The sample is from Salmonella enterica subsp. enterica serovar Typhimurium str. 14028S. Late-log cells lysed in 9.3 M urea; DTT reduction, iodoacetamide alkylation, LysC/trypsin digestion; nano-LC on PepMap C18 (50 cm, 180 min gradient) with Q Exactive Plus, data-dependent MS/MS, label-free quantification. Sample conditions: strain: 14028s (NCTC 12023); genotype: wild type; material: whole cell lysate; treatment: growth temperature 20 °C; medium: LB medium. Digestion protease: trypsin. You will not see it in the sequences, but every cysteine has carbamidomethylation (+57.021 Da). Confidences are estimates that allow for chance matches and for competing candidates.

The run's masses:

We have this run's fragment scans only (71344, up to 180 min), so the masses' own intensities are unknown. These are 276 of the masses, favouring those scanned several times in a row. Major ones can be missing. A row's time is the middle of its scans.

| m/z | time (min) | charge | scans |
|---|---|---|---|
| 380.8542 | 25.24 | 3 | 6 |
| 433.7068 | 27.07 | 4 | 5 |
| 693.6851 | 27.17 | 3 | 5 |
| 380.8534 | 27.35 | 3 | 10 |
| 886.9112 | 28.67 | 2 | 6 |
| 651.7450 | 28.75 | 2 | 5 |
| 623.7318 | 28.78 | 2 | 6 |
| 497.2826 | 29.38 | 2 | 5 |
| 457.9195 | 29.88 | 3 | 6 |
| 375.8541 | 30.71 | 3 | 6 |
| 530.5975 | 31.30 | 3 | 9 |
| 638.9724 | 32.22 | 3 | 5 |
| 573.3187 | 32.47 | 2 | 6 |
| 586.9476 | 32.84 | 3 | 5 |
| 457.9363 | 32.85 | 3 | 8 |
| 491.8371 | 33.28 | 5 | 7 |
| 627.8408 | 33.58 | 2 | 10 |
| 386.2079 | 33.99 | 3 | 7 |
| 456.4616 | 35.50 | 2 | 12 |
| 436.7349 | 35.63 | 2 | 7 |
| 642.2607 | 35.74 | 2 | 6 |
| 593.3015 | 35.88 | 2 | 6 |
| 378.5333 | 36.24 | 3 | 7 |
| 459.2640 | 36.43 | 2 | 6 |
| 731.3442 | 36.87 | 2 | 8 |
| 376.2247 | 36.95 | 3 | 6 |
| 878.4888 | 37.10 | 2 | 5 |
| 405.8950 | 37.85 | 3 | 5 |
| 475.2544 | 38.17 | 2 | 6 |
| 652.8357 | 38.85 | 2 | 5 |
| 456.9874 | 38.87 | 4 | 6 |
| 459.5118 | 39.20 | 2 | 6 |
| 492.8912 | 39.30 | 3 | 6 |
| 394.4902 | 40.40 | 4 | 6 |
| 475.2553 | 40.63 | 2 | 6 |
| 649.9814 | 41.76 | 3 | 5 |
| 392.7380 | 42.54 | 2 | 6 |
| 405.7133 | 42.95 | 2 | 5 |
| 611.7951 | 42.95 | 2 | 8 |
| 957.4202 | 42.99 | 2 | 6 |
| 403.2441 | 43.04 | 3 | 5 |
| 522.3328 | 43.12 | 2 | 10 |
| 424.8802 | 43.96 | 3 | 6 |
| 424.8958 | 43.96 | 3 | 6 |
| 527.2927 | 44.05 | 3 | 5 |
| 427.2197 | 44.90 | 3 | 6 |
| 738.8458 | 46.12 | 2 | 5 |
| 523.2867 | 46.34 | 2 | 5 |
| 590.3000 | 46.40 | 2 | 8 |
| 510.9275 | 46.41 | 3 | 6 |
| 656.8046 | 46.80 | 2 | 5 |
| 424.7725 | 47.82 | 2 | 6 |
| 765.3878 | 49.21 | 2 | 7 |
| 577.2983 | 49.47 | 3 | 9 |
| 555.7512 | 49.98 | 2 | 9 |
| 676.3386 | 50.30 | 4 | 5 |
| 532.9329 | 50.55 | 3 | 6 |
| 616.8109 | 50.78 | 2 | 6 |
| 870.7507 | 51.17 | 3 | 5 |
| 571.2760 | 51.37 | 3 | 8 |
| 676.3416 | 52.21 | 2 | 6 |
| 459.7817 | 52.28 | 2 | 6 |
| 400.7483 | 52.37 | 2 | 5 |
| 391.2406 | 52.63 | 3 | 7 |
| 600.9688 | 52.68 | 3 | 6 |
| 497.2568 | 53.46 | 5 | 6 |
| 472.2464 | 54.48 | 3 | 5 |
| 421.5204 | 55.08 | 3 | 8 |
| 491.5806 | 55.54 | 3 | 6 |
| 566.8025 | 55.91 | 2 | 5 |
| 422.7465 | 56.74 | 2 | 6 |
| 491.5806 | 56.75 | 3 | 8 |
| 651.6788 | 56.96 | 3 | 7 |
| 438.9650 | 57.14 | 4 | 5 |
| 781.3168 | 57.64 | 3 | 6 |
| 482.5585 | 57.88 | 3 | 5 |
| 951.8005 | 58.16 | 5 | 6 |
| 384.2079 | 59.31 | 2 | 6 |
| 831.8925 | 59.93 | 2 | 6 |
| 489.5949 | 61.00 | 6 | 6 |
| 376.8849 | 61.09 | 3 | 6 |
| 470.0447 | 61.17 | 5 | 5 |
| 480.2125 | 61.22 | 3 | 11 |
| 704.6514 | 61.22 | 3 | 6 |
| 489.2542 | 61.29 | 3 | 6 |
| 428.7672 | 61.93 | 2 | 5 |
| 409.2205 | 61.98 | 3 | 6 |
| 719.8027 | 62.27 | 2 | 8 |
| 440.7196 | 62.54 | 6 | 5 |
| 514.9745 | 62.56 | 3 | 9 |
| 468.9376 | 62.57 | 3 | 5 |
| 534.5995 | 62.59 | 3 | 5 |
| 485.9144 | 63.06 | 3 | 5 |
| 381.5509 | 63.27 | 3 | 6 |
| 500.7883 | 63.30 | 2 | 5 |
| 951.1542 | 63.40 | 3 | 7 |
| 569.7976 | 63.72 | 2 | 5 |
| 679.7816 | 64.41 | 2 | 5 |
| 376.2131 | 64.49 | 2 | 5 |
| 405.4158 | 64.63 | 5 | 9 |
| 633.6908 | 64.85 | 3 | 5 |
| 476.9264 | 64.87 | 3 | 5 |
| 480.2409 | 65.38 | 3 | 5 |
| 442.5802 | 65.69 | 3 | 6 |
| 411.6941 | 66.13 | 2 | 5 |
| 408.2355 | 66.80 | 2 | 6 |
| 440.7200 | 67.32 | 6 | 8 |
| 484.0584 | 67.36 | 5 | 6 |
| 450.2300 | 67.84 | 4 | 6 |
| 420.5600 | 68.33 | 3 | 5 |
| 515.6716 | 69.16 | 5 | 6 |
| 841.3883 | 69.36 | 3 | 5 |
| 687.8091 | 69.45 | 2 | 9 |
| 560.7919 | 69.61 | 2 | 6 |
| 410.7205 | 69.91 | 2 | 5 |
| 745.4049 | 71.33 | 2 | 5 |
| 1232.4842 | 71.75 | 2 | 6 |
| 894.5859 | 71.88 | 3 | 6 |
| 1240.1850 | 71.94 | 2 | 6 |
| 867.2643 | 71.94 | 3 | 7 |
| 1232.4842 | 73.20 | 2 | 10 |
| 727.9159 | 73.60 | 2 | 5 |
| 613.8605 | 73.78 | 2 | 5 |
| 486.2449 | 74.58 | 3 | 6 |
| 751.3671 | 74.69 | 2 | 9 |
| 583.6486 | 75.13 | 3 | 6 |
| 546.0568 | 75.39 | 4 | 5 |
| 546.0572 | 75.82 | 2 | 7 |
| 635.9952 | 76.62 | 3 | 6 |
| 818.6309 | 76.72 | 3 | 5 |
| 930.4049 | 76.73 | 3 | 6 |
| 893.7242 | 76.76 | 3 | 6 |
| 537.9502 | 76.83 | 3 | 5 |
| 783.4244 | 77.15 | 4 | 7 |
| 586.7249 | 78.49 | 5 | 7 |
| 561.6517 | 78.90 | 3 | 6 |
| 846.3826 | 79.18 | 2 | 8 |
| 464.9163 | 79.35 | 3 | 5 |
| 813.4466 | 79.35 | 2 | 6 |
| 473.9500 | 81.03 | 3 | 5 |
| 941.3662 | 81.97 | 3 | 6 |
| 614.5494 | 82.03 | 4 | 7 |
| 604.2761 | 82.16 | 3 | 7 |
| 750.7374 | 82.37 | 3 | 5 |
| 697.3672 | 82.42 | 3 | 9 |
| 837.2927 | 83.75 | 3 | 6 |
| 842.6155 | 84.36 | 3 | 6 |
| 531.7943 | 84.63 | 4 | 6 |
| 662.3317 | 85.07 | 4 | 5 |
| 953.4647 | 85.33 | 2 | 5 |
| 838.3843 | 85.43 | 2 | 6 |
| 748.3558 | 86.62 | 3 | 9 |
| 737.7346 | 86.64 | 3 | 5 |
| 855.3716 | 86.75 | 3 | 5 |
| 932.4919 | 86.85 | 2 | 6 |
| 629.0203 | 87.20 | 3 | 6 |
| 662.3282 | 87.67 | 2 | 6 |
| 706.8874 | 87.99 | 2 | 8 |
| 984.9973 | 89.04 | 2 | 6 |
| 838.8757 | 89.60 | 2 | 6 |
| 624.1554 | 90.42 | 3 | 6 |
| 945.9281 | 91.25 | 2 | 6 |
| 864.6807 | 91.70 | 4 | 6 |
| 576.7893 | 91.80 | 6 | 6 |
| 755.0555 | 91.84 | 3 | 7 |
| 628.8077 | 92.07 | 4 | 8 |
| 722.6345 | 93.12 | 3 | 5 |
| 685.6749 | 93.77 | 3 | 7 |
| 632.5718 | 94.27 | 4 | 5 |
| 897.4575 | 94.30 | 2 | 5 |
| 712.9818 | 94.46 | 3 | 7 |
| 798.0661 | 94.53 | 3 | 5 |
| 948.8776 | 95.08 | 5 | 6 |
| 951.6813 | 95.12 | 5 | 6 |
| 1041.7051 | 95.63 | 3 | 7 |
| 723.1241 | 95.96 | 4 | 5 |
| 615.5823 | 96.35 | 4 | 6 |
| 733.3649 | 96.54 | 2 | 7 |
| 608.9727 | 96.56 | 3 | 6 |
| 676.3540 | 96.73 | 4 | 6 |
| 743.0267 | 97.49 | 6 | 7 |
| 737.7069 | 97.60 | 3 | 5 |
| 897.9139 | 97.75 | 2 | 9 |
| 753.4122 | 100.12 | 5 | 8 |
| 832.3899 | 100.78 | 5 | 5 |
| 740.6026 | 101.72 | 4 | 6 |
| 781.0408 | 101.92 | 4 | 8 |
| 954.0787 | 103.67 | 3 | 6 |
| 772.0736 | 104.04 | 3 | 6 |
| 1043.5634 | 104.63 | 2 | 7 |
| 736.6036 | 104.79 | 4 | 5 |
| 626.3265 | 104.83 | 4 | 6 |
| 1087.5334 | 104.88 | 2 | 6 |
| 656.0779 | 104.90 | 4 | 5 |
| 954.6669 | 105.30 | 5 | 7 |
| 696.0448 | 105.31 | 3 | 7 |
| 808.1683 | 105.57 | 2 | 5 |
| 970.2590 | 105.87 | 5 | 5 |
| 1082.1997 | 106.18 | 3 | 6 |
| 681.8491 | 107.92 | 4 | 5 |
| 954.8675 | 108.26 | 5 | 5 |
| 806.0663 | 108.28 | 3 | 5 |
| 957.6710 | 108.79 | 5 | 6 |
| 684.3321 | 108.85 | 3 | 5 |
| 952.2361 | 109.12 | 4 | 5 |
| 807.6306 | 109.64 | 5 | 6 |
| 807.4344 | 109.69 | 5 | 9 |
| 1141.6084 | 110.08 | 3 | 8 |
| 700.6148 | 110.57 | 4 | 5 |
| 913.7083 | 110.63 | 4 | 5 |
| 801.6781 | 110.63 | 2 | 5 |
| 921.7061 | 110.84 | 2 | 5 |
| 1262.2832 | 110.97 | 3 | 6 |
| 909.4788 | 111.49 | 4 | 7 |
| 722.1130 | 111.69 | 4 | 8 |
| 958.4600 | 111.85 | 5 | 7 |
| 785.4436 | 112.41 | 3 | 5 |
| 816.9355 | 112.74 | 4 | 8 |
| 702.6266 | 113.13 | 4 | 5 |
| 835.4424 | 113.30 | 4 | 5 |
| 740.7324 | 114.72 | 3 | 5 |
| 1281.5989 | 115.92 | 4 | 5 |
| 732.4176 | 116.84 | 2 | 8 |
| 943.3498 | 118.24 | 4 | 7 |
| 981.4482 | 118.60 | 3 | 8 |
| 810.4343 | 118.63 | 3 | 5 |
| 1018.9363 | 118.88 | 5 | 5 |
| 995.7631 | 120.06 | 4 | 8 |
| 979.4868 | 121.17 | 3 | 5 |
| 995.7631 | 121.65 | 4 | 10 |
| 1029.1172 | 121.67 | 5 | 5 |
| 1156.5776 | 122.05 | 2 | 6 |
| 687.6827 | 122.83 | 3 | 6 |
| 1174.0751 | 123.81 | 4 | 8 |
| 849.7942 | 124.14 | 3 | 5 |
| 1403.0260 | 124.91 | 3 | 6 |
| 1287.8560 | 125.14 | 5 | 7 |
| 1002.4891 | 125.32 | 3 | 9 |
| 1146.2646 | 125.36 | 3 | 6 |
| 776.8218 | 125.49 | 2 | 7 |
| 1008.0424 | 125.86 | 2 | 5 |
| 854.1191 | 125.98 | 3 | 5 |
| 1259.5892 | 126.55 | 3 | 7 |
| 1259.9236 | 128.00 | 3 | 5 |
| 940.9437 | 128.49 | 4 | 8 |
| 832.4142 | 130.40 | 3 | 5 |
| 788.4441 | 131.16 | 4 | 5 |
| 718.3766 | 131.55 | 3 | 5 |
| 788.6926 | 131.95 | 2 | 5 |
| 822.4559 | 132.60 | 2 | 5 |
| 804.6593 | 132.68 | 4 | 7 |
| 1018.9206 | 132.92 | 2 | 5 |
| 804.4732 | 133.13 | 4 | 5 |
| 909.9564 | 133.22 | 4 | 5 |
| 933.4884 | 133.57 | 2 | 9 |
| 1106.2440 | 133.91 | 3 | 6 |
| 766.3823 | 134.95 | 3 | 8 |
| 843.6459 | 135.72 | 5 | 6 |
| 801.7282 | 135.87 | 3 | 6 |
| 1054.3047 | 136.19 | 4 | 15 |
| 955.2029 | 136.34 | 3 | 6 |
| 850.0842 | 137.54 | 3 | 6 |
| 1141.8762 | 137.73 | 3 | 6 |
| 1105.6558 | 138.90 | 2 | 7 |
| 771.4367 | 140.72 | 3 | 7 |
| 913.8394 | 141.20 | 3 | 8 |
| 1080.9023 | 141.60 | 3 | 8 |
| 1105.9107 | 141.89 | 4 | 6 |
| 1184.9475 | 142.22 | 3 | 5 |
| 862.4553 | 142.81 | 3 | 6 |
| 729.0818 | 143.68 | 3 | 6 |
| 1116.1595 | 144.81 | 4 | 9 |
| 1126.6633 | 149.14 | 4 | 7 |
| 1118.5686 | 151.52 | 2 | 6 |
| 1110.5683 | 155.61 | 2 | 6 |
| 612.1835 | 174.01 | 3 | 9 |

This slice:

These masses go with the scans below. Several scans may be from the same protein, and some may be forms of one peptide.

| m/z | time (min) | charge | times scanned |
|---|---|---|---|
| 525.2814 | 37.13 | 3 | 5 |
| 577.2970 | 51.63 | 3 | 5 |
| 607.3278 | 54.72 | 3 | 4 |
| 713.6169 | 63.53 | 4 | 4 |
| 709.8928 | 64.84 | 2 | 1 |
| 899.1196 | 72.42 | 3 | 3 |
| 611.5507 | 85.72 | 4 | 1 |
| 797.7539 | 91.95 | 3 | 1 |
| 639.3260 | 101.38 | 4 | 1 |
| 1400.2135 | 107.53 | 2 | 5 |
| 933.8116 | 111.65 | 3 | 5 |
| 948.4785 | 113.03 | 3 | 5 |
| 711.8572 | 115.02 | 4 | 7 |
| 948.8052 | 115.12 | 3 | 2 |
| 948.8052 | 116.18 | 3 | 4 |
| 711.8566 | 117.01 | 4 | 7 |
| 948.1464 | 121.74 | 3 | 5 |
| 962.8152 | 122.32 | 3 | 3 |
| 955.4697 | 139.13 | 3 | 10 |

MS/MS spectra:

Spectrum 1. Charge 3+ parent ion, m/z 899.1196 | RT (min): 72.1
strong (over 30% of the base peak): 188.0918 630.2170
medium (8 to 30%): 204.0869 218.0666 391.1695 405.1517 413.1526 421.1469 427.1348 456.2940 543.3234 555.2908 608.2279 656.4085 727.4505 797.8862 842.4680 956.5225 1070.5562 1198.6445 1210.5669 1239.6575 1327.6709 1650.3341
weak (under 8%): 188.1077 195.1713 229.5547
Marked peaks:
m/z 456.2940: y4+
m/z 543.3234: y5+ +S
m/z 656.4085: y6+ +L
m/z 727.4505: y7+ +A
m/z 842.4680: y8+ +D
m/z 956.5225: y9+ +N
m/z 1070.5562: y10+ +N
m/z 1327.6709: y12+ +EQ
m/z 1239.6575: b12+
Top hit: ASTPAQRQQASLEEQNNDALSPAIR (confidence 0.90)
From: Dihydrolipoyllysine-residue succinyltransferase component of 2-oxoglutarate dehydrogenase complex (sucB, A0A0F6AYN7)

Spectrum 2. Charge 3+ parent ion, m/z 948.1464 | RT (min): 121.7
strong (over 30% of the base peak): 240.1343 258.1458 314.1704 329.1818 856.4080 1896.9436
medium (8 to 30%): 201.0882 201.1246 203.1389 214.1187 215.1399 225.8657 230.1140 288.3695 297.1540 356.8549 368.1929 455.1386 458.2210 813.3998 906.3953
Marked peaks:
m/z 203.1389: y2+ +AI
m/z 258.1458: b2+ +[Carbamyl]-TL
m/z 329.1818: b3+ +A
m/z 458.2210: b4+ +E
m/z 856.4080: b8+
m/z 240.1343: b2-H2O+
m/z 201.0882: internal-AE
m/z 201.1246: internal-VT
m/z 214.1187: internal-NV
m/z 297.1540: internal-GPAA
m/z 314.1704: internal-LAE
Top hit: [Carbamyl]-TLAEGQNVEFEIQDGQKGPAAVNVTAI (confidence 0.40)
From: Cold shock-like protein CspC (cspC, P0A9Y9), if the peptide is right

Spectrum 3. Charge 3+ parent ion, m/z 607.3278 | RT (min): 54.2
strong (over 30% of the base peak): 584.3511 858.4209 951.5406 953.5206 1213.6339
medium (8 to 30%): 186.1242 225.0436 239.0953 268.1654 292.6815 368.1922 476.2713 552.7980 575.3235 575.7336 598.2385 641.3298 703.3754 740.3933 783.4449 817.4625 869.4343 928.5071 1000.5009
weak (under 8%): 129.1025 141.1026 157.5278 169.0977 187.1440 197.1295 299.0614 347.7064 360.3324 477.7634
Marked peaks:
m/z 584.3511: y6+
m/z 292.6815: y6++
m/z 783.4449: y8+ +AQ
m/z 951.5406: y10+ +PA
m/z 476.2713: y10++
m/z 817.4625: y17++
m/z 641.3298: b7+
m/z 740.3933: b8+ +V
m/z 869.4343: b9+ +E
m/z 268.1654: internal-PAV
m/z 368.1922: internal-PAAQ
Top hit: GESKAPAVEPAAQPALGAR (confidence 0.90)
From: Dihydrolipoyllysine-residue succinyltransferase component of 2-oxoglutarate dehydrogenase complex (sucB, A0A0F6AYN7)

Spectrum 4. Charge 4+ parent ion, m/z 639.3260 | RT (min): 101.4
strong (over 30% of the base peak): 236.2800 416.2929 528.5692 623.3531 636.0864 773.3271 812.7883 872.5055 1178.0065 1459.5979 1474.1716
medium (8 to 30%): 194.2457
Marked peaks:
m/z 416.2929: y3+ +LRK
m/z 872.5055: y7+
m/z 623.3531: y10++ +NMK
Top hit: NSTAMLTTFNEVNMKPIMDLRK (confidence 0.60)
From: Dihydrolipoyllysine-residue succinyltransferase component of 2-oxoglutarate dehydrogenase complex (sucB, A0A0F6AYN7), if the peptide is right

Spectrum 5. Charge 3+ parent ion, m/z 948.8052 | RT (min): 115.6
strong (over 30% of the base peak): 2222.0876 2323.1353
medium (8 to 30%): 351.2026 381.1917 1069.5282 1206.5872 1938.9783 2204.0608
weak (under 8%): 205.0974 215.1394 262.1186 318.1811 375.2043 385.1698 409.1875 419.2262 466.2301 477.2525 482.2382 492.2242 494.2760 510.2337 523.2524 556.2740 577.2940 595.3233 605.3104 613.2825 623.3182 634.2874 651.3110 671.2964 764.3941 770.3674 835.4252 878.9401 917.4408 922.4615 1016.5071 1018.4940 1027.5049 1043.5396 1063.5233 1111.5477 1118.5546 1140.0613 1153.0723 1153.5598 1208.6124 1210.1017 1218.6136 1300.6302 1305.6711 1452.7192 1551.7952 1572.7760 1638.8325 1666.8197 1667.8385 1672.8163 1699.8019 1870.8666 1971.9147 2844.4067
Marked peaks:
m/z 351.2026: y3+ +GFK
m/z 466.2301: y4+ +N[Deamidated]
m/z 523.2524: y5+ +G
m/z 651.3110: y6+ +Q
m/z 764.3941: y7+ +I
m/z 835.4252: y8+ +A
m/z 922.4615: y9+ +S
m/z 1069.5282: y10+ +F
m/z 1206.5872: y11+ +H
m/z 1305.6711: y12+ +V
m/z 1452.7192: y13+ +F
m/z 1551.7952: y14+ +V
m/z 1666.8197: y15+ +D
m/z 1938.9783: y18+ +GSK
m/z 1027.5049: y19++ +D
m/z 2222.0876: y21+ +PA
m/z 1111.5477: y21++
m/z 2323.1353: y22+ +T
m/z 1218.6136: y23++ +I
m/z 205.0974: b2+ +GF
m/z 262.1186: b3+ +G
m/z 409.1875: b4+ +F
m/z 623.3182: b6+ +IT
m/z 634.2874: y6-NH3+
m/z 1018.4940: y19-H2O++
m/z 2204.0608: y21-H2O+
m/z 1153.5598: y22-NH3++
m/z 1210.1017: y23-NH3++
m/z 605.3104: b6-H2O+
m/z 1153.0723: b22-NH3++
m/z 381.1917: a4+
m/z 595.3233: a6+
m/z 2844.4067: prec+
m/z 215.1394: internal-IT
m/z 318.1811: internal-GFI
m/z 385.1698: internal-TPAD
m/z 419.2262: internal-GFIT
m/z 556.2740: internal-PADGSK
Top hit: GFGFITPADGSKDVFVHFSAIQGN[Deamidated]GFK (confidence 0.99)
From: Cold shock-like protein CspC (cspC, P0A9Y9)

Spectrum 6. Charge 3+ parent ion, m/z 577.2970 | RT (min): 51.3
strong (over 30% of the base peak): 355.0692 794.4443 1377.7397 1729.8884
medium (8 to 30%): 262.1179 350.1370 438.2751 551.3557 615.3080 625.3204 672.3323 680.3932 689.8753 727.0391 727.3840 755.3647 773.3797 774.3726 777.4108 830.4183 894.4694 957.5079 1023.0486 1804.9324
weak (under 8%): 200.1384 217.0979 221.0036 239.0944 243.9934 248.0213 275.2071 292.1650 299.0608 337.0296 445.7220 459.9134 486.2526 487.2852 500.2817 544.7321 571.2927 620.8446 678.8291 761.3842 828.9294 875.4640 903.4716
Marked peaks: no ion series assigned
Top hit: not identified

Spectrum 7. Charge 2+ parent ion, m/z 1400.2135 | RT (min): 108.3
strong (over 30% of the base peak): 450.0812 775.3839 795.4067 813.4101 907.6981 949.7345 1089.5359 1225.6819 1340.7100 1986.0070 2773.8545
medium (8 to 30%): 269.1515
Marked peaks:
m/z 1225.6819: y13+
m/z 1340.7100: y14+ +D
m/z 813.4101: b8+
m/z 1089.5359: b10+ +EF
m/z 795.4067: b8-H2O+
Top hit: TLAEGQNVEFEIQDGQKGPAAVNVTAI (confidence 0.60)
From: Cold shock-like protein CspC (cspC, P0A9Y9), if the peptide is right

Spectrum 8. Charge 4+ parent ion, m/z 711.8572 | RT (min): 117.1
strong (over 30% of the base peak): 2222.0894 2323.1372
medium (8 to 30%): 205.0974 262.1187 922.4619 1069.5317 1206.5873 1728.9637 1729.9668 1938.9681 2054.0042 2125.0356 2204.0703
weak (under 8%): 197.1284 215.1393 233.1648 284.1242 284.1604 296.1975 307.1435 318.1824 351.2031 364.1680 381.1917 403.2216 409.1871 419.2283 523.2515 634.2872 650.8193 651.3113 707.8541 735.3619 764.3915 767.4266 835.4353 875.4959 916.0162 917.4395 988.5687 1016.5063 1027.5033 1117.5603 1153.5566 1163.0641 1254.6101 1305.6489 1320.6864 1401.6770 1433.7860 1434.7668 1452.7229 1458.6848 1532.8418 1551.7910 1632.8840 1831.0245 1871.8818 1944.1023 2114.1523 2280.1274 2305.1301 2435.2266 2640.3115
Same neutral mass as scan 5, at another charge. Shared peaks include that scan's y11+, y12+, y13+, y14+, y18+, y19++, y21+ and y22+.
Marked peaks:
m/z 351.2031: y3+ +GFK
m/z 523.2515: y5+ +GN[Deamidated]
m/z 651.3113: y6+ +Q
m/z 764.3915: y7+ +I
m/z 835.4353: y8+ +A
m/z 922.4619: y9+ +S
m/z 1069.5317: y10+ +F
m/z 1206.5873: y11+ +H
m/z 1305.6489: y12+ +V
m/z 1452.7229: y13+ +F
m/z 1551.7910: y14+ +V
m/z 1938.9681: y18+
m/z 2054.0042: y19+ +D
m/z 1027.5033: y19++
m/z 2125.0356: y20+ +A
m/z 2222.0894: y21+ +P
m/z 2323.1372: y22+ +T
m/z 2640.3115: y25+ +GFI
m/z 205.0974: b2+ +GF
m/z 262.1187: b3+ +G
m/z 409.1871: b4+ +F
m/z 634.2872: y6-NH3+
m/z 2204.0703: y21-H2O+
m/z 1153.5566: y22-NH3++
m/z 2305.1301: b22-NH3+
m/z 381.1917: a4+
m/z 197.1284: internal-IT-H2O
m/z 215.1393: internal-IT
m/z 284.1242: internal-PAD
m/z 318.1824: internal-GFI
m/z 419.2283: internal-GFIT
Top hit: GFGFITPADGSKDVFVHFSAIQGN[Deamidated]GFK (confidence 0.99)
From: Cold shock-like protein CspC (cspC, P0A9Y9)

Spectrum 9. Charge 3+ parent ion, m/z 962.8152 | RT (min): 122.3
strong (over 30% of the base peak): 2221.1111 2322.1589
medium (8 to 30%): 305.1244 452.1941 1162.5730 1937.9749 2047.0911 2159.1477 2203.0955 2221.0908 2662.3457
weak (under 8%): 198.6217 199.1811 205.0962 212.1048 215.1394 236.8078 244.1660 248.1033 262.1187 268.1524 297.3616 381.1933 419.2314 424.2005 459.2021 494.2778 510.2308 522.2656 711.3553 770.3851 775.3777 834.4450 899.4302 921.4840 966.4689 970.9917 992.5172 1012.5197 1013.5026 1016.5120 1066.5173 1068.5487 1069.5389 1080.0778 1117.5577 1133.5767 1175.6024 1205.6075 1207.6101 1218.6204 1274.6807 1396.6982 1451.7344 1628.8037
Marked peaks:
m/z 522.2656: y5+
m/z 834.4450: y8+ +AIQ
m/z 921.4840: y9+ +S
m/z 1068.5487: y10+ +F
m/z 1205.6075: y11+ +H
m/z 1451.7344: y13+ +FV
m/z 1937.9749: y18+
m/z 2221.1111: y21+ +PAD
m/z 2322.1589: y22+ +T
m/z 248.1033: b2+ +[Carbamyl]-GF
m/z 305.1244: b3+ +G
m/z 452.1941: b4+ +F
m/z 2203.0955: y21-H2O+
m/z 424.2005: a4+
m/z 205.0962: internal-FG
m/z 215.1394: internal-IT
m/z 419.2314: internal-GFIT
Top hit: [Carbamyl]-GFGFITPADGSKDVFVHFSAIQGNGFK (confidence 0.40)
From: Cold shock-like protein CspC (cspC, P0A9Y9), if the peptide is right

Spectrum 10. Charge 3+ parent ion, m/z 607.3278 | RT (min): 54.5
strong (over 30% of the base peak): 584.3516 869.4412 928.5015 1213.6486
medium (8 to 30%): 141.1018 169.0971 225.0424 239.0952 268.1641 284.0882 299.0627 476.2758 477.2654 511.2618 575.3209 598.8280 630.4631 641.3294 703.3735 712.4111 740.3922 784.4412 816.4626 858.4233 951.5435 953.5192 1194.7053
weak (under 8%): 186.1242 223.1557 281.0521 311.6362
Same precursor as scan 3 and at about the same time. Recurring here: scan 3's b7+, b8+, b9+, y6+, y10+ and y10++.
Marked peaks:
m/z 584.3516: y6+
m/z 712.4111: y7+ +Q
m/z 951.5435: y10+ +PAA
m/z 476.2758: y10++
m/z 641.3294: b7+
m/z 740.3922: b8+ +V
m/z 869.4412: b9+ +E
Top hit: GESKAPAVEPAAQPALGAR (confidence 0.90)
From: Dihydrolipoyllysine-residue succinyltransferase component of 2-oxoglutarate dehydrogenase complex (sucB, A0A0F6AYN7)

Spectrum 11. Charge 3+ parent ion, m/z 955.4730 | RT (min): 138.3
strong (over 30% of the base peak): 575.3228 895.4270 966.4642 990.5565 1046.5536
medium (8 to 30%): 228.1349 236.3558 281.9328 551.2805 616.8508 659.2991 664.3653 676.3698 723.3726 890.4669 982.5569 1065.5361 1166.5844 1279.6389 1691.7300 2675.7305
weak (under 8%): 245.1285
Marked peaks: no ion series assigned
Top hit: unidentified

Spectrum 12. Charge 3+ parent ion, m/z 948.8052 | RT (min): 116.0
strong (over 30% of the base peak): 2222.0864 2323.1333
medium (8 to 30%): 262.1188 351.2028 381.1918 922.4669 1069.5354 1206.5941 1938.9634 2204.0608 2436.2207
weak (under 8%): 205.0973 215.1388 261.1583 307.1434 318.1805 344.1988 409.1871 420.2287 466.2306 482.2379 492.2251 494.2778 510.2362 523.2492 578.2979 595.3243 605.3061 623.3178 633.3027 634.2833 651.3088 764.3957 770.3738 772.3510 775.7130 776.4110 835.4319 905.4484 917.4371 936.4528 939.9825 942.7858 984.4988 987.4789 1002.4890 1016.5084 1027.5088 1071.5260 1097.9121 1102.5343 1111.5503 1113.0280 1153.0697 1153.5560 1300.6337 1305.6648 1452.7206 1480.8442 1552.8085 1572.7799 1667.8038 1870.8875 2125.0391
Same precursor as scan 5 and at about the same time. The peaks in common include scan 5's y11+, y12+, y13+, y18+, y19++, y21+, y21++ and y22+.
Marked peaks:
m/z 351.2028: y3+ +GFK
m/z 466.2306: y4+ +N[Deamidated]
m/z 523.2492: y5+ +G
m/z 651.3088: y6+ +Q
m/z 764.3957: y7+ +I
m/z 835.4319: y8+ +A
m/z 922.4669: y9+ +S
m/z 1069.5354: y10+ +F
m/z 1206.5941: y11+ +H
m/z 1305.6648: y12+ +V
m/z 1452.7206: y13+ +F
m/z 776.4110: y14++ +V
m/z 1938.9634: y18+
m/z 1027.5088: y19++ +D
m/z 2125.0391: y20+ +A
m/z 2222.0864: y21+ +P
m/z 1111.5503: y21++
m/z 2323.1333: y22+ +T
m/z 2436.2207: y23+ +I
m/z 205.0973: b2+ +GF
m/z 262.1188: b3+ +G
m/z 409.1871: b4+ +F
m/z 623.3178: b6+ +IT
m/z 770.3738: b15++
m/z 634.2833: y6-NH3+
m/z 905.4484: y9-NH3+
m/z 2204.0608: y21-H2O+
m/z 1102.5343: y21-H2O++
m/z 1153.5560: y22-NH3++
m/z 605.3061: b6-H2O+
m/z 1153.0697: b22-NH3++
m/z 381.1918: a4+
m/z 595.3243: a6+
m/z 215.1388: internal-IT
m/z 261.1583: internal-FI
m/z 318.1805: internal-GFI
Top hit: GFGFITPADGSKDVFVHFSAIQGN[Deamidated]GFK (confidence 0.99)
From: Cold shock-like protein CspC (cspC, P0A9Y9)

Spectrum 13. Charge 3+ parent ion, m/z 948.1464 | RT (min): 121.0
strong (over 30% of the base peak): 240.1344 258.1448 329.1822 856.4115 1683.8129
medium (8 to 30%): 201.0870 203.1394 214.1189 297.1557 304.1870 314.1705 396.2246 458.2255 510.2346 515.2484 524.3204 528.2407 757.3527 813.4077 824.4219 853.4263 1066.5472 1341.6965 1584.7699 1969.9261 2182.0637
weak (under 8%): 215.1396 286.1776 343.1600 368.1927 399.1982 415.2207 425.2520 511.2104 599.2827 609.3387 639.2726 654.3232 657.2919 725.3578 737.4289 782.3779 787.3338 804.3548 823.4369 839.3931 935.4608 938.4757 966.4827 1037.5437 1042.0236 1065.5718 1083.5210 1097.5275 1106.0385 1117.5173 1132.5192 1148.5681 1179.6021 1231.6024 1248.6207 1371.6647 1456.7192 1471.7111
Marked peaks:
m/z 203.1394: y2+ +AI
m/z 304.1870: y3+ +T
m/z 258.1448: b2+ +[Carbamyl]-TL
m/z 329.1822: b3+ +A
m/z 458.2255: b4+ +E
m/z 515.2484: b5+ +G
m/z 757.3527: b7+ +QN
m/z 856.4115: b8+ +V
m/z 1132.5192: b10+ +EF
m/z 286.1776: y3-H2O+
m/z 1248.6207: y24-H2O++
m/z 240.1344: b2-H2O+
m/z 839.3931: b8-NH3+
m/z 1969.9261: b18-H2O+
m/z 201.0870: internal-AE
m/z 214.1189: internal-NV
m/z 297.1557: internal-GPAA
m/z 314.1705: internal-LAE
m/z 343.1600: internal-NVE
m/z 399.1982: internal-GQNV
Top hit: [Carbamyl]-TLAEGQNVEFEIQDGQKGPAAVNVTAI (confidence 0.40)
From: Cold shock-like protein CspC (cspC, P0A9Y9), if the peptide is right

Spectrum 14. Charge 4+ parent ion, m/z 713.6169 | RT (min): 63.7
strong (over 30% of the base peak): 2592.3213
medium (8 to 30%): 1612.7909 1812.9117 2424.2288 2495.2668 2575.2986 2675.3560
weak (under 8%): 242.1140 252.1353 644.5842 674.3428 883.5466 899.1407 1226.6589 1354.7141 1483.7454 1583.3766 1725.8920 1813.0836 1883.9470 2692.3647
Compared with scan 1, this peptide measures about 156.10 Da heavier. Moved by the same mass: scan 1's y7+ to 883.5466 (y8+ here), y10+ to 1226.6589 (y11+ here), y12+ to 1483.7454 (y13+ here).
Marked peaks:
m/z 883.5466: y8+
m/z 1226.6589: y11+ +NND
m/z 1354.7141: y12+ +Q
m/z 1483.7454: y13+ +E
m/z 1612.7909: y14+ +E
m/z 1725.8920: y15+ +L
m/z 1812.9117: y16+ +S
m/z 1883.9470: y17+ +A
m/z 2424.2288: y21+
m/z 2495.2668: y22+ +A
m/z 2592.3213: y23+ +P
m/z 2575.2986: y23-NH3+
m/z 2675.3560: y24-H2O+
m/z 242.1140: b3-H2O+
Top hit: ASTPAQRQQASLEEQNNDALSPAIRR (confidence 0.90)
From: Dihydrolipoyllysine-residue succinyltransferase component of 2-oxoglutarate dehydrogenase complex (sucB, A0A0F6AYN7)

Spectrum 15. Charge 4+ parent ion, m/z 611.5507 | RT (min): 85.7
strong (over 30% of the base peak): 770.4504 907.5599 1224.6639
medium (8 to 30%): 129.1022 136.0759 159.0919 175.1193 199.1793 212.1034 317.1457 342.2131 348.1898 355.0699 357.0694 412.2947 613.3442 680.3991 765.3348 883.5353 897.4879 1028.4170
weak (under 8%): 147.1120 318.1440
Marked peaks: no ion series assigned
Top hit: unidentified

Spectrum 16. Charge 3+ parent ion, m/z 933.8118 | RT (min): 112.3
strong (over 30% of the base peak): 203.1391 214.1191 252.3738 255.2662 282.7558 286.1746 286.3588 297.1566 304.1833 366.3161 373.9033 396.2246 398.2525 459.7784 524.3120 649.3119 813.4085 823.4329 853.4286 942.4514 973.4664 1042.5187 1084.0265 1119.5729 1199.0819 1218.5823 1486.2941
Marked peaks:
m/z 203.1391: y2+ +AI
m/z 304.1833: y3+ +T
m/z 286.1746: b3+ +TLA
m/z 813.4085: b8+
m/z 942.4514: b9+ +E
m/z 1218.5823: b11+ +FE
m/z 1199.0819: b23++
m/z 1084.0265: b21-NH3++
m/z 297.1566: internal-GPAA
Top hit: TLAEGQNVEFEIQDGQKGPAAVNVTAI (confidence 0.90)
From: Cold shock-like protein CspC (cspC, P0A9Y9)

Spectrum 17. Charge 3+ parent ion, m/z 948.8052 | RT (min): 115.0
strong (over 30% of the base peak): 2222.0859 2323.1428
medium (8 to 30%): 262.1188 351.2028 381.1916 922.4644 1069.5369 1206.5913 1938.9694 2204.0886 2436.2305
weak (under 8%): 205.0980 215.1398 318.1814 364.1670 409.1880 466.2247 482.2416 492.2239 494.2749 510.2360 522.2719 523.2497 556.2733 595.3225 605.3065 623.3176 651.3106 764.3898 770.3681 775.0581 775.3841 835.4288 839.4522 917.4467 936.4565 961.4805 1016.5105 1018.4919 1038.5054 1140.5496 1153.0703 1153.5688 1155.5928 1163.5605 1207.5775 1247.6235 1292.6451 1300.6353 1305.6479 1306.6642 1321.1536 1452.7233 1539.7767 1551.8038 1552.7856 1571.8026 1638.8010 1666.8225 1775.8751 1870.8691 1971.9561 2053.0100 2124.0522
Same precursor as scan 5. Recurring here: scan 5's y11+, y12+, y13+, y14+, y15+, y18+, y21+ and y22+.
Marked peaks:
m/z 351.2028: y3+ +GFK
m/z 466.2247: y4+ +N[Deamidated]
m/z 523.2497: y5+ +G
m/z 651.3106: y6+ +Q
m/z 764.3898: y7+ +I
m/z 835.4288: y8+ +A
m/z 922.4644: y9+ +S
m/z 1069.5369: y10+ +F
m/z 1206.5913: y11+ +H
m/z 1305.6479: y12+ +V
m/z 1452.7233: y13+ +F
m/z 1551.8038: y14+ +V
m/z 1666.8225: y15+ +D
m/z 1938.9694: y18+ +GSK
m/z 2222.0859: y21+ +PAD
m/z 2323.1428: y22+ +T
m/z 2436.2305: y23+ +I
m/z 205.0980: b2+ +GF
m/z 262.1188: b3+ +G
m/z 409.1880: b4+ +F
m/z 522.2719: b5+ +I
m/z 623.3176: b6+ +T
m/z 770.3681: b15++
m/z 1638.8010: b16+ +V
m/z 1775.8751: b17+ +H
m/z 1247.6235: b24++
m/z 961.4805: y18-NH3++
m/z 1018.4919: y19-H2O++
m/z 2204.0886: y21-H2O+
m/z 1153.5688: y22-NH3++
m/z 605.3065: b6-H2O+
m/z 1153.0703: b22-NH3++
m/z 381.1916: a4+
m/z 494.2749: a5+
m/z 595.3225: a6+
m/z 215.1398: internal-IT
m/z 318.1814: internal-GFI
m/z 556.2733: internal-PADGSK
Top hit: GFGFITPADGSKDVFVHFSAIQGN[Deamidated]GFK (confidence 0.99)
From: Cold shock-like protein CspC (cspC, P0A9Y9)

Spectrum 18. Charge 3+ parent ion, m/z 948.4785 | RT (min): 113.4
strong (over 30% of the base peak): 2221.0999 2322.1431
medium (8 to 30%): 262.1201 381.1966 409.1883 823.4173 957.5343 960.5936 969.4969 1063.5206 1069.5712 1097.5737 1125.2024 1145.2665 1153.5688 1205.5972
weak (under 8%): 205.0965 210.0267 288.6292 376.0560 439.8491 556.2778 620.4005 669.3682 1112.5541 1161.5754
Relative to scan 5, the neutral mass is about 0.98 Da lighter. Shared peaks include that scan's b2+, b3+ and b4+. Shifted by that mass: scan 5's y11+ to 1205.5972, y21+ to 2221.0999.
Marked peaks:
m/z 1205.5972: y11+
m/z 969.4969: y18++
m/z 2221.0999: y21+ +PAD
m/z 205.0965: b2+ +GF
m/z 262.1201: b3+ +G
m/z 409.1883: b4+ +F
m/z 1097.5737: b21++
m/z 2322.1431: b22+ +Q
m/z 1161.5754: b22++
Top hit: GFGFITPADGSKDVFVHFSAIQGNGFK (confidence 0.90)
From: Cold shock-like protein CspC (cspC, P0A9Y9)

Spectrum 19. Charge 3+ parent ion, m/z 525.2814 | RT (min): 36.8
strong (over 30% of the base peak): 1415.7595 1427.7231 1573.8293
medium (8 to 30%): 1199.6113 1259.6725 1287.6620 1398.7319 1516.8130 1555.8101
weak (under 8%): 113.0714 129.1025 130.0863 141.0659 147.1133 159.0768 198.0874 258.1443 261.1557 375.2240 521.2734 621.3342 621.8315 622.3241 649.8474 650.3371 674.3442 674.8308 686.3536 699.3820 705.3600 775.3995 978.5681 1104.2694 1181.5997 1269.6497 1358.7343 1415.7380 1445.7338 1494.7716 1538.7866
Marked peaks:
m/z 147.1133: y1+ +K
m/z 375.2240: y3+ +VE
m/z 775.3995: y6+ +RED
m/z 1259.6725: y11+
m/z 1358.7343: y12+ +V
m/z 1415.7595: y13+ +G
m/z 1516.8130: y14+ +T
m/z 159.0768: b2+ +GT
m/z 1199.6113: b12+
m/z 649.8474: b13++ +V
m/z 1427.7231: b14+ +E
m/z 129.1025: y1-H2O+
m/z 130.0863: y1-NH3+
m/z 258.1443: y2-H2O+
m/z 621.3342: y11-H2O++
m/z 621.8315: y11-NH3++
m/z 1398.7319: y13-NH3+
m/z 699.3820: y13-H2O++
m/z 141.0659: b2-H2O+
m/z 198.0874: b3-H2O+
m/z 1181.5997: b12-H2O+
m/z 705.3600: b14-H2O++
m/z 1573.8293: prec+
Top hit: GTGVGGRLTREDVEK (confidence 0.50); else GTGVGGRITREDVEK (confidence 0.50)
Leucine and isoleucine cannot be told apart here.
From: Dihydrolipoyllysine-residue succinyltransferase component of 2-oxoglutarate dehydrogenase complex (sucB, A0A0F6AYN7)

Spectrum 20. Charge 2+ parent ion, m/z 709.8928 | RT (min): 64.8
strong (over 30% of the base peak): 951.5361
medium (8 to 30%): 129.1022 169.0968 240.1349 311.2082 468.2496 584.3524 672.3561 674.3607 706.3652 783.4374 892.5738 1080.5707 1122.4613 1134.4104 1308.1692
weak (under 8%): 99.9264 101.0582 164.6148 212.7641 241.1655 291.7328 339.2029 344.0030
Against scan 3, this peptide measures about 401.19 Da lighter. Recurring here: scan 3's y6+, y8+ and y10+. Moved by the same mass: that scan's b7+ to 240.1349 (b3+ here), b8+ to 339.2029 (b4+ here), b9+ to 468.2496 (b5+ here).
Marked peaks:
m/z 584.3524: y6+
m/z 783.4374: y8+ +AQ
m/z 951.5361: y10+ +PA
m/z 1080.5707: y11+ +E
m/z 674.3607: y14++ +PAV
m/z 169.0968: b2+ +AP
m/z 240.1349: b3+ +A
m/z 339.2029: b4+ +V
m/z 468.2496: b5+ +E
m/z 311.2082: a4+
Top hit: APAVEPAAQPALGAR (confidence 0.99)
From: Dihydrolipoyllysine-residue succinyltransferase component of 2-oxoglutarate dehydrogenase complex (sucB, A0A0F6AYN7)

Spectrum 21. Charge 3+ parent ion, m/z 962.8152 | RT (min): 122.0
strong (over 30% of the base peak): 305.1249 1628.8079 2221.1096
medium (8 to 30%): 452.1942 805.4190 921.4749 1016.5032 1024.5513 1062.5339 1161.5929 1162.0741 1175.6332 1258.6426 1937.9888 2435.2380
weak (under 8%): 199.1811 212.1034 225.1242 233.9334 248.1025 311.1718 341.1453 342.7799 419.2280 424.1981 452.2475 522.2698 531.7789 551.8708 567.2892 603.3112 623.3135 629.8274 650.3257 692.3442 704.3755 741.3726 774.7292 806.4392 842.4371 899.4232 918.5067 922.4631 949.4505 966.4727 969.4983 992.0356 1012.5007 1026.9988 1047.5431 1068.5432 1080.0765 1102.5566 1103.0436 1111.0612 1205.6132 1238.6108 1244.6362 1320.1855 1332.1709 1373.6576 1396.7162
Compared with scan 18, this peptide measures about 43.01 Da heavier. Recurring here: scan 18's y11+, y18++ and y21+. Shifted by that mass: that scan's b2+ to 248.1025, b3+ to 305.1249, b4+ to 452.1942.
Marked peaks:
m/z 522.2698: y5+
m/z 650.3257: y6+ +Q
m/z 921.4749: y9+ +SAI
m/z 1068.5432: y10+ +F
m/z 1205.6132: y11+ +H
m/z 603.3112: y11++
m/z 1937.9888: y18+
m/z 969.4983: y18++
m/z 2221.1096: y21+ +PAD
m/z 1111.0612: y21++
m/z 1161.5929: y22++ +T
m/z 2435.2380: y23+ +I
m/z 1320.1855: y25++ +GF
m/z 248.1025: b2+ +[Carbamyl]-GF
m/z 305.1249: b3+ +G
m/z 452.1942: b4+ +F
m/z 949.4505: b9+
m/z 1026.9988: b19++
m/z 1062.5339: b20++ +A
m/z 1102.5566: y21-NH3++
m/z 424.1981: a4+
m/z 341.1453: internal-PADG
m/z 419.2280: internal-GFIT
Top hit: [Carbamyl]-GFGFITPADGSKDVFVHFSAIQGNGFK (confidence 0.85)
From: Cold shock-like protein CspC (cspC, P0A9Y9)

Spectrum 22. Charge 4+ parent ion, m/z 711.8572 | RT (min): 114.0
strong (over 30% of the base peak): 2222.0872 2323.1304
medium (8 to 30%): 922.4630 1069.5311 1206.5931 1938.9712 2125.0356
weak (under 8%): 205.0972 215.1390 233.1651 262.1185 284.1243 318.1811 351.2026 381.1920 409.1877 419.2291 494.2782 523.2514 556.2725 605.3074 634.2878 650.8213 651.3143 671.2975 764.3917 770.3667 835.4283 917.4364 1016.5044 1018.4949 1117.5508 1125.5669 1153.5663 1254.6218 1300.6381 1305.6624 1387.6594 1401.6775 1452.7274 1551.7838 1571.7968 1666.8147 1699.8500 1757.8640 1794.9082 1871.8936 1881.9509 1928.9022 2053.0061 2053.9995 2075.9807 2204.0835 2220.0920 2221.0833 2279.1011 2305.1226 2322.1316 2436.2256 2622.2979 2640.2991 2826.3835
The same precursor as scan 8, but 3 min earlier. Recurring here: that scan's y13+, y14+, y18+, y19+, y20+, y21+, y22+ and y25+.
Marked peaks:
m/z 351.2026: y3+ +GFK
m/z 523.2514: y5+ +GN[Deamidated]
m/z 651.3143: y6+ +Q
m/z 764.3917: y7+ +I
m/z 835.4283: y8+ +A
m/z 922.4630: y9+ +S
m/z 1069.5311: y10+ +F
m/z 1206.5931: y11+ +H
m/z 1305.6624: y12+ +V
m/z 1452.7274: y13+ +F
m/z 1551.7838: y14+ +V
m/z 1666.8147: y15+ +D
m/z 556.2725: y15+++
m/z 1794.9082: y16+ +K
m/z 1881.9509: y17+ +S
m/z 1938.9712: y18+ +G
m/z 2053.9995: y19+ +D
m/z 2125.0356: y20+ +A
m/z 2222.0872: y21+ +P
m/z 2323.1304: y22+ +T
m/z 2436.2256: y23+ +I
m/z 2640.2991: y25+ +GF
m/z 205.0972: b2+ +GF
m/z 262.1185: b3+ +G
m/z 409.1877: b4+ +F
m/z 770.3667: b15++
m/z 2322.1316: b22+
m/z 634.2878: y6-NH3+
m/z 1018.4949: y19-H2O++
m/z 2204.0835: y21-H2O+
m/z 1153.5663: y22-NH3++
m/z 2622.2979: y25-H2O+
m/z 605.3074: b6-H2O+
m/z 1757.8640: b17-H2O+
m/z 2305.1226: b22-NH3+
m/z 381.1920: a4+
m/z 215.1390: internal-IT
m/z 284.1243: internal-PAD
m/z 318.1811: internal-GFI
m/z 419.2291: internal-GFIT
Top hit: GFGFITPADGSKDVFVHFSAIQGN[Deamidated]GFK (confidence 0.98)
From: Cold shock-like protein CspC (cspC, P0A9Y9)

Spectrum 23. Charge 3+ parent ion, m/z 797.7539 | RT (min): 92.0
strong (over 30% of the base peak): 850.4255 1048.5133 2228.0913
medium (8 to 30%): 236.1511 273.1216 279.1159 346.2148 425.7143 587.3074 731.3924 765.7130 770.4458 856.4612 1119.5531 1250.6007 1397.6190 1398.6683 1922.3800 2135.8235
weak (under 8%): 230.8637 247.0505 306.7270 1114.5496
Marked peaks: no ion series assigned
Top hit: no reliable match
A peptide near this m/z would explain some peaks: VVFMASTEGGVEIEK [z=2] - b3+ 346.2148, y7+ 731.3924, y10+ 1048.5133, y11+ 1119.5531, y12+ 1250.6007

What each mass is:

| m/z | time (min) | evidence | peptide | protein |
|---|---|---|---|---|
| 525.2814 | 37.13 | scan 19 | GTGVGGRLTREDVEK (I or L uncertain) | sucB |
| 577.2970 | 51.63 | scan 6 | no label | - |
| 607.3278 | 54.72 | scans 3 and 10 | GESKAPAVEPAAQPALGAR | sucB |
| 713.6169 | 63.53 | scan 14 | ASTPAQRQQASLEEQNNDALSPAIRR | sucB |
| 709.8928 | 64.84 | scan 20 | APAVEPAAQPALGAR | sucB |
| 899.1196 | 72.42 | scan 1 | ASTPAQRQQASLEEQNNDALSPAIR | sucB |
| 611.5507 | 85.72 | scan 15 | no label | - |
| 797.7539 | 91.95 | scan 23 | no label | - |
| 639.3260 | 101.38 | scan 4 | NSTAMLTTFNEVNMKPIMDLRK (uncertain) | sucB, if the peptide is right |
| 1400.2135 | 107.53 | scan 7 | TLAEGQNVEFEIQDGQKGPAAVNVTAI (uncertain) | cspC, if the peptide is right |
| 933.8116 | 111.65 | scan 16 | TLAEGQNVEFEIQDGQKGPAAVNVTAI | cspC |
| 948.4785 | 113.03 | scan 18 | GFGFITPADGSKDVFVHFSAIQGNGFK | cspC |
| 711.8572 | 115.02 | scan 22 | GFGFITPADGSKDVFVHFSAIQGN[Deamidated]GFK | cspC |
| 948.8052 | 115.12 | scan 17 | GFGFITPADGSKDVFVHFSAIQGN[Deamidated]GFK | cspC |
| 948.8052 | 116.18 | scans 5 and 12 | GFGFITPADGSKDVFVHFSAIQGN[Deamidated]GFK | cspC |
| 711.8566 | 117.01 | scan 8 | GFGFITPADGSKDVFVHFSAIQGN[Deamidated]GFK | cspC |
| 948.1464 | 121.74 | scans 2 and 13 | [Carbamyl]-TLAEGQNVEFEIQDGQKGPAAVNVTAI (only a guess) | cspC, if the peptide is right |
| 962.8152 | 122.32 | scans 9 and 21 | [Carbamyl]-GFGFITPADGSKDVFVHFSAIQGNGFK | cspC |
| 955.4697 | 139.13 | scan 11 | no label | - |

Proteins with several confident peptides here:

- Scans 1, 3, 10, 14, 19 and 20: 5 peptides of Dihydrolipoyllysine-residue succinyltransferase component of 2-oxoglutarate dehydrogenase complex (sucB, A0A0F6AYN7). These scans cover residues 95-120, 134-148 and 153-171 of its 402 residues. Scan 4 may belong here too.
- Scans 5, 8, 12, 16, 17, 18, 21 and 22: 2 peptides of Cold shock-like protein CspC (cspC, P0A9Y9). These scans cover residues 16-69 of its 69 residues. Scans 2, 7, 9 and 13 may belong here too.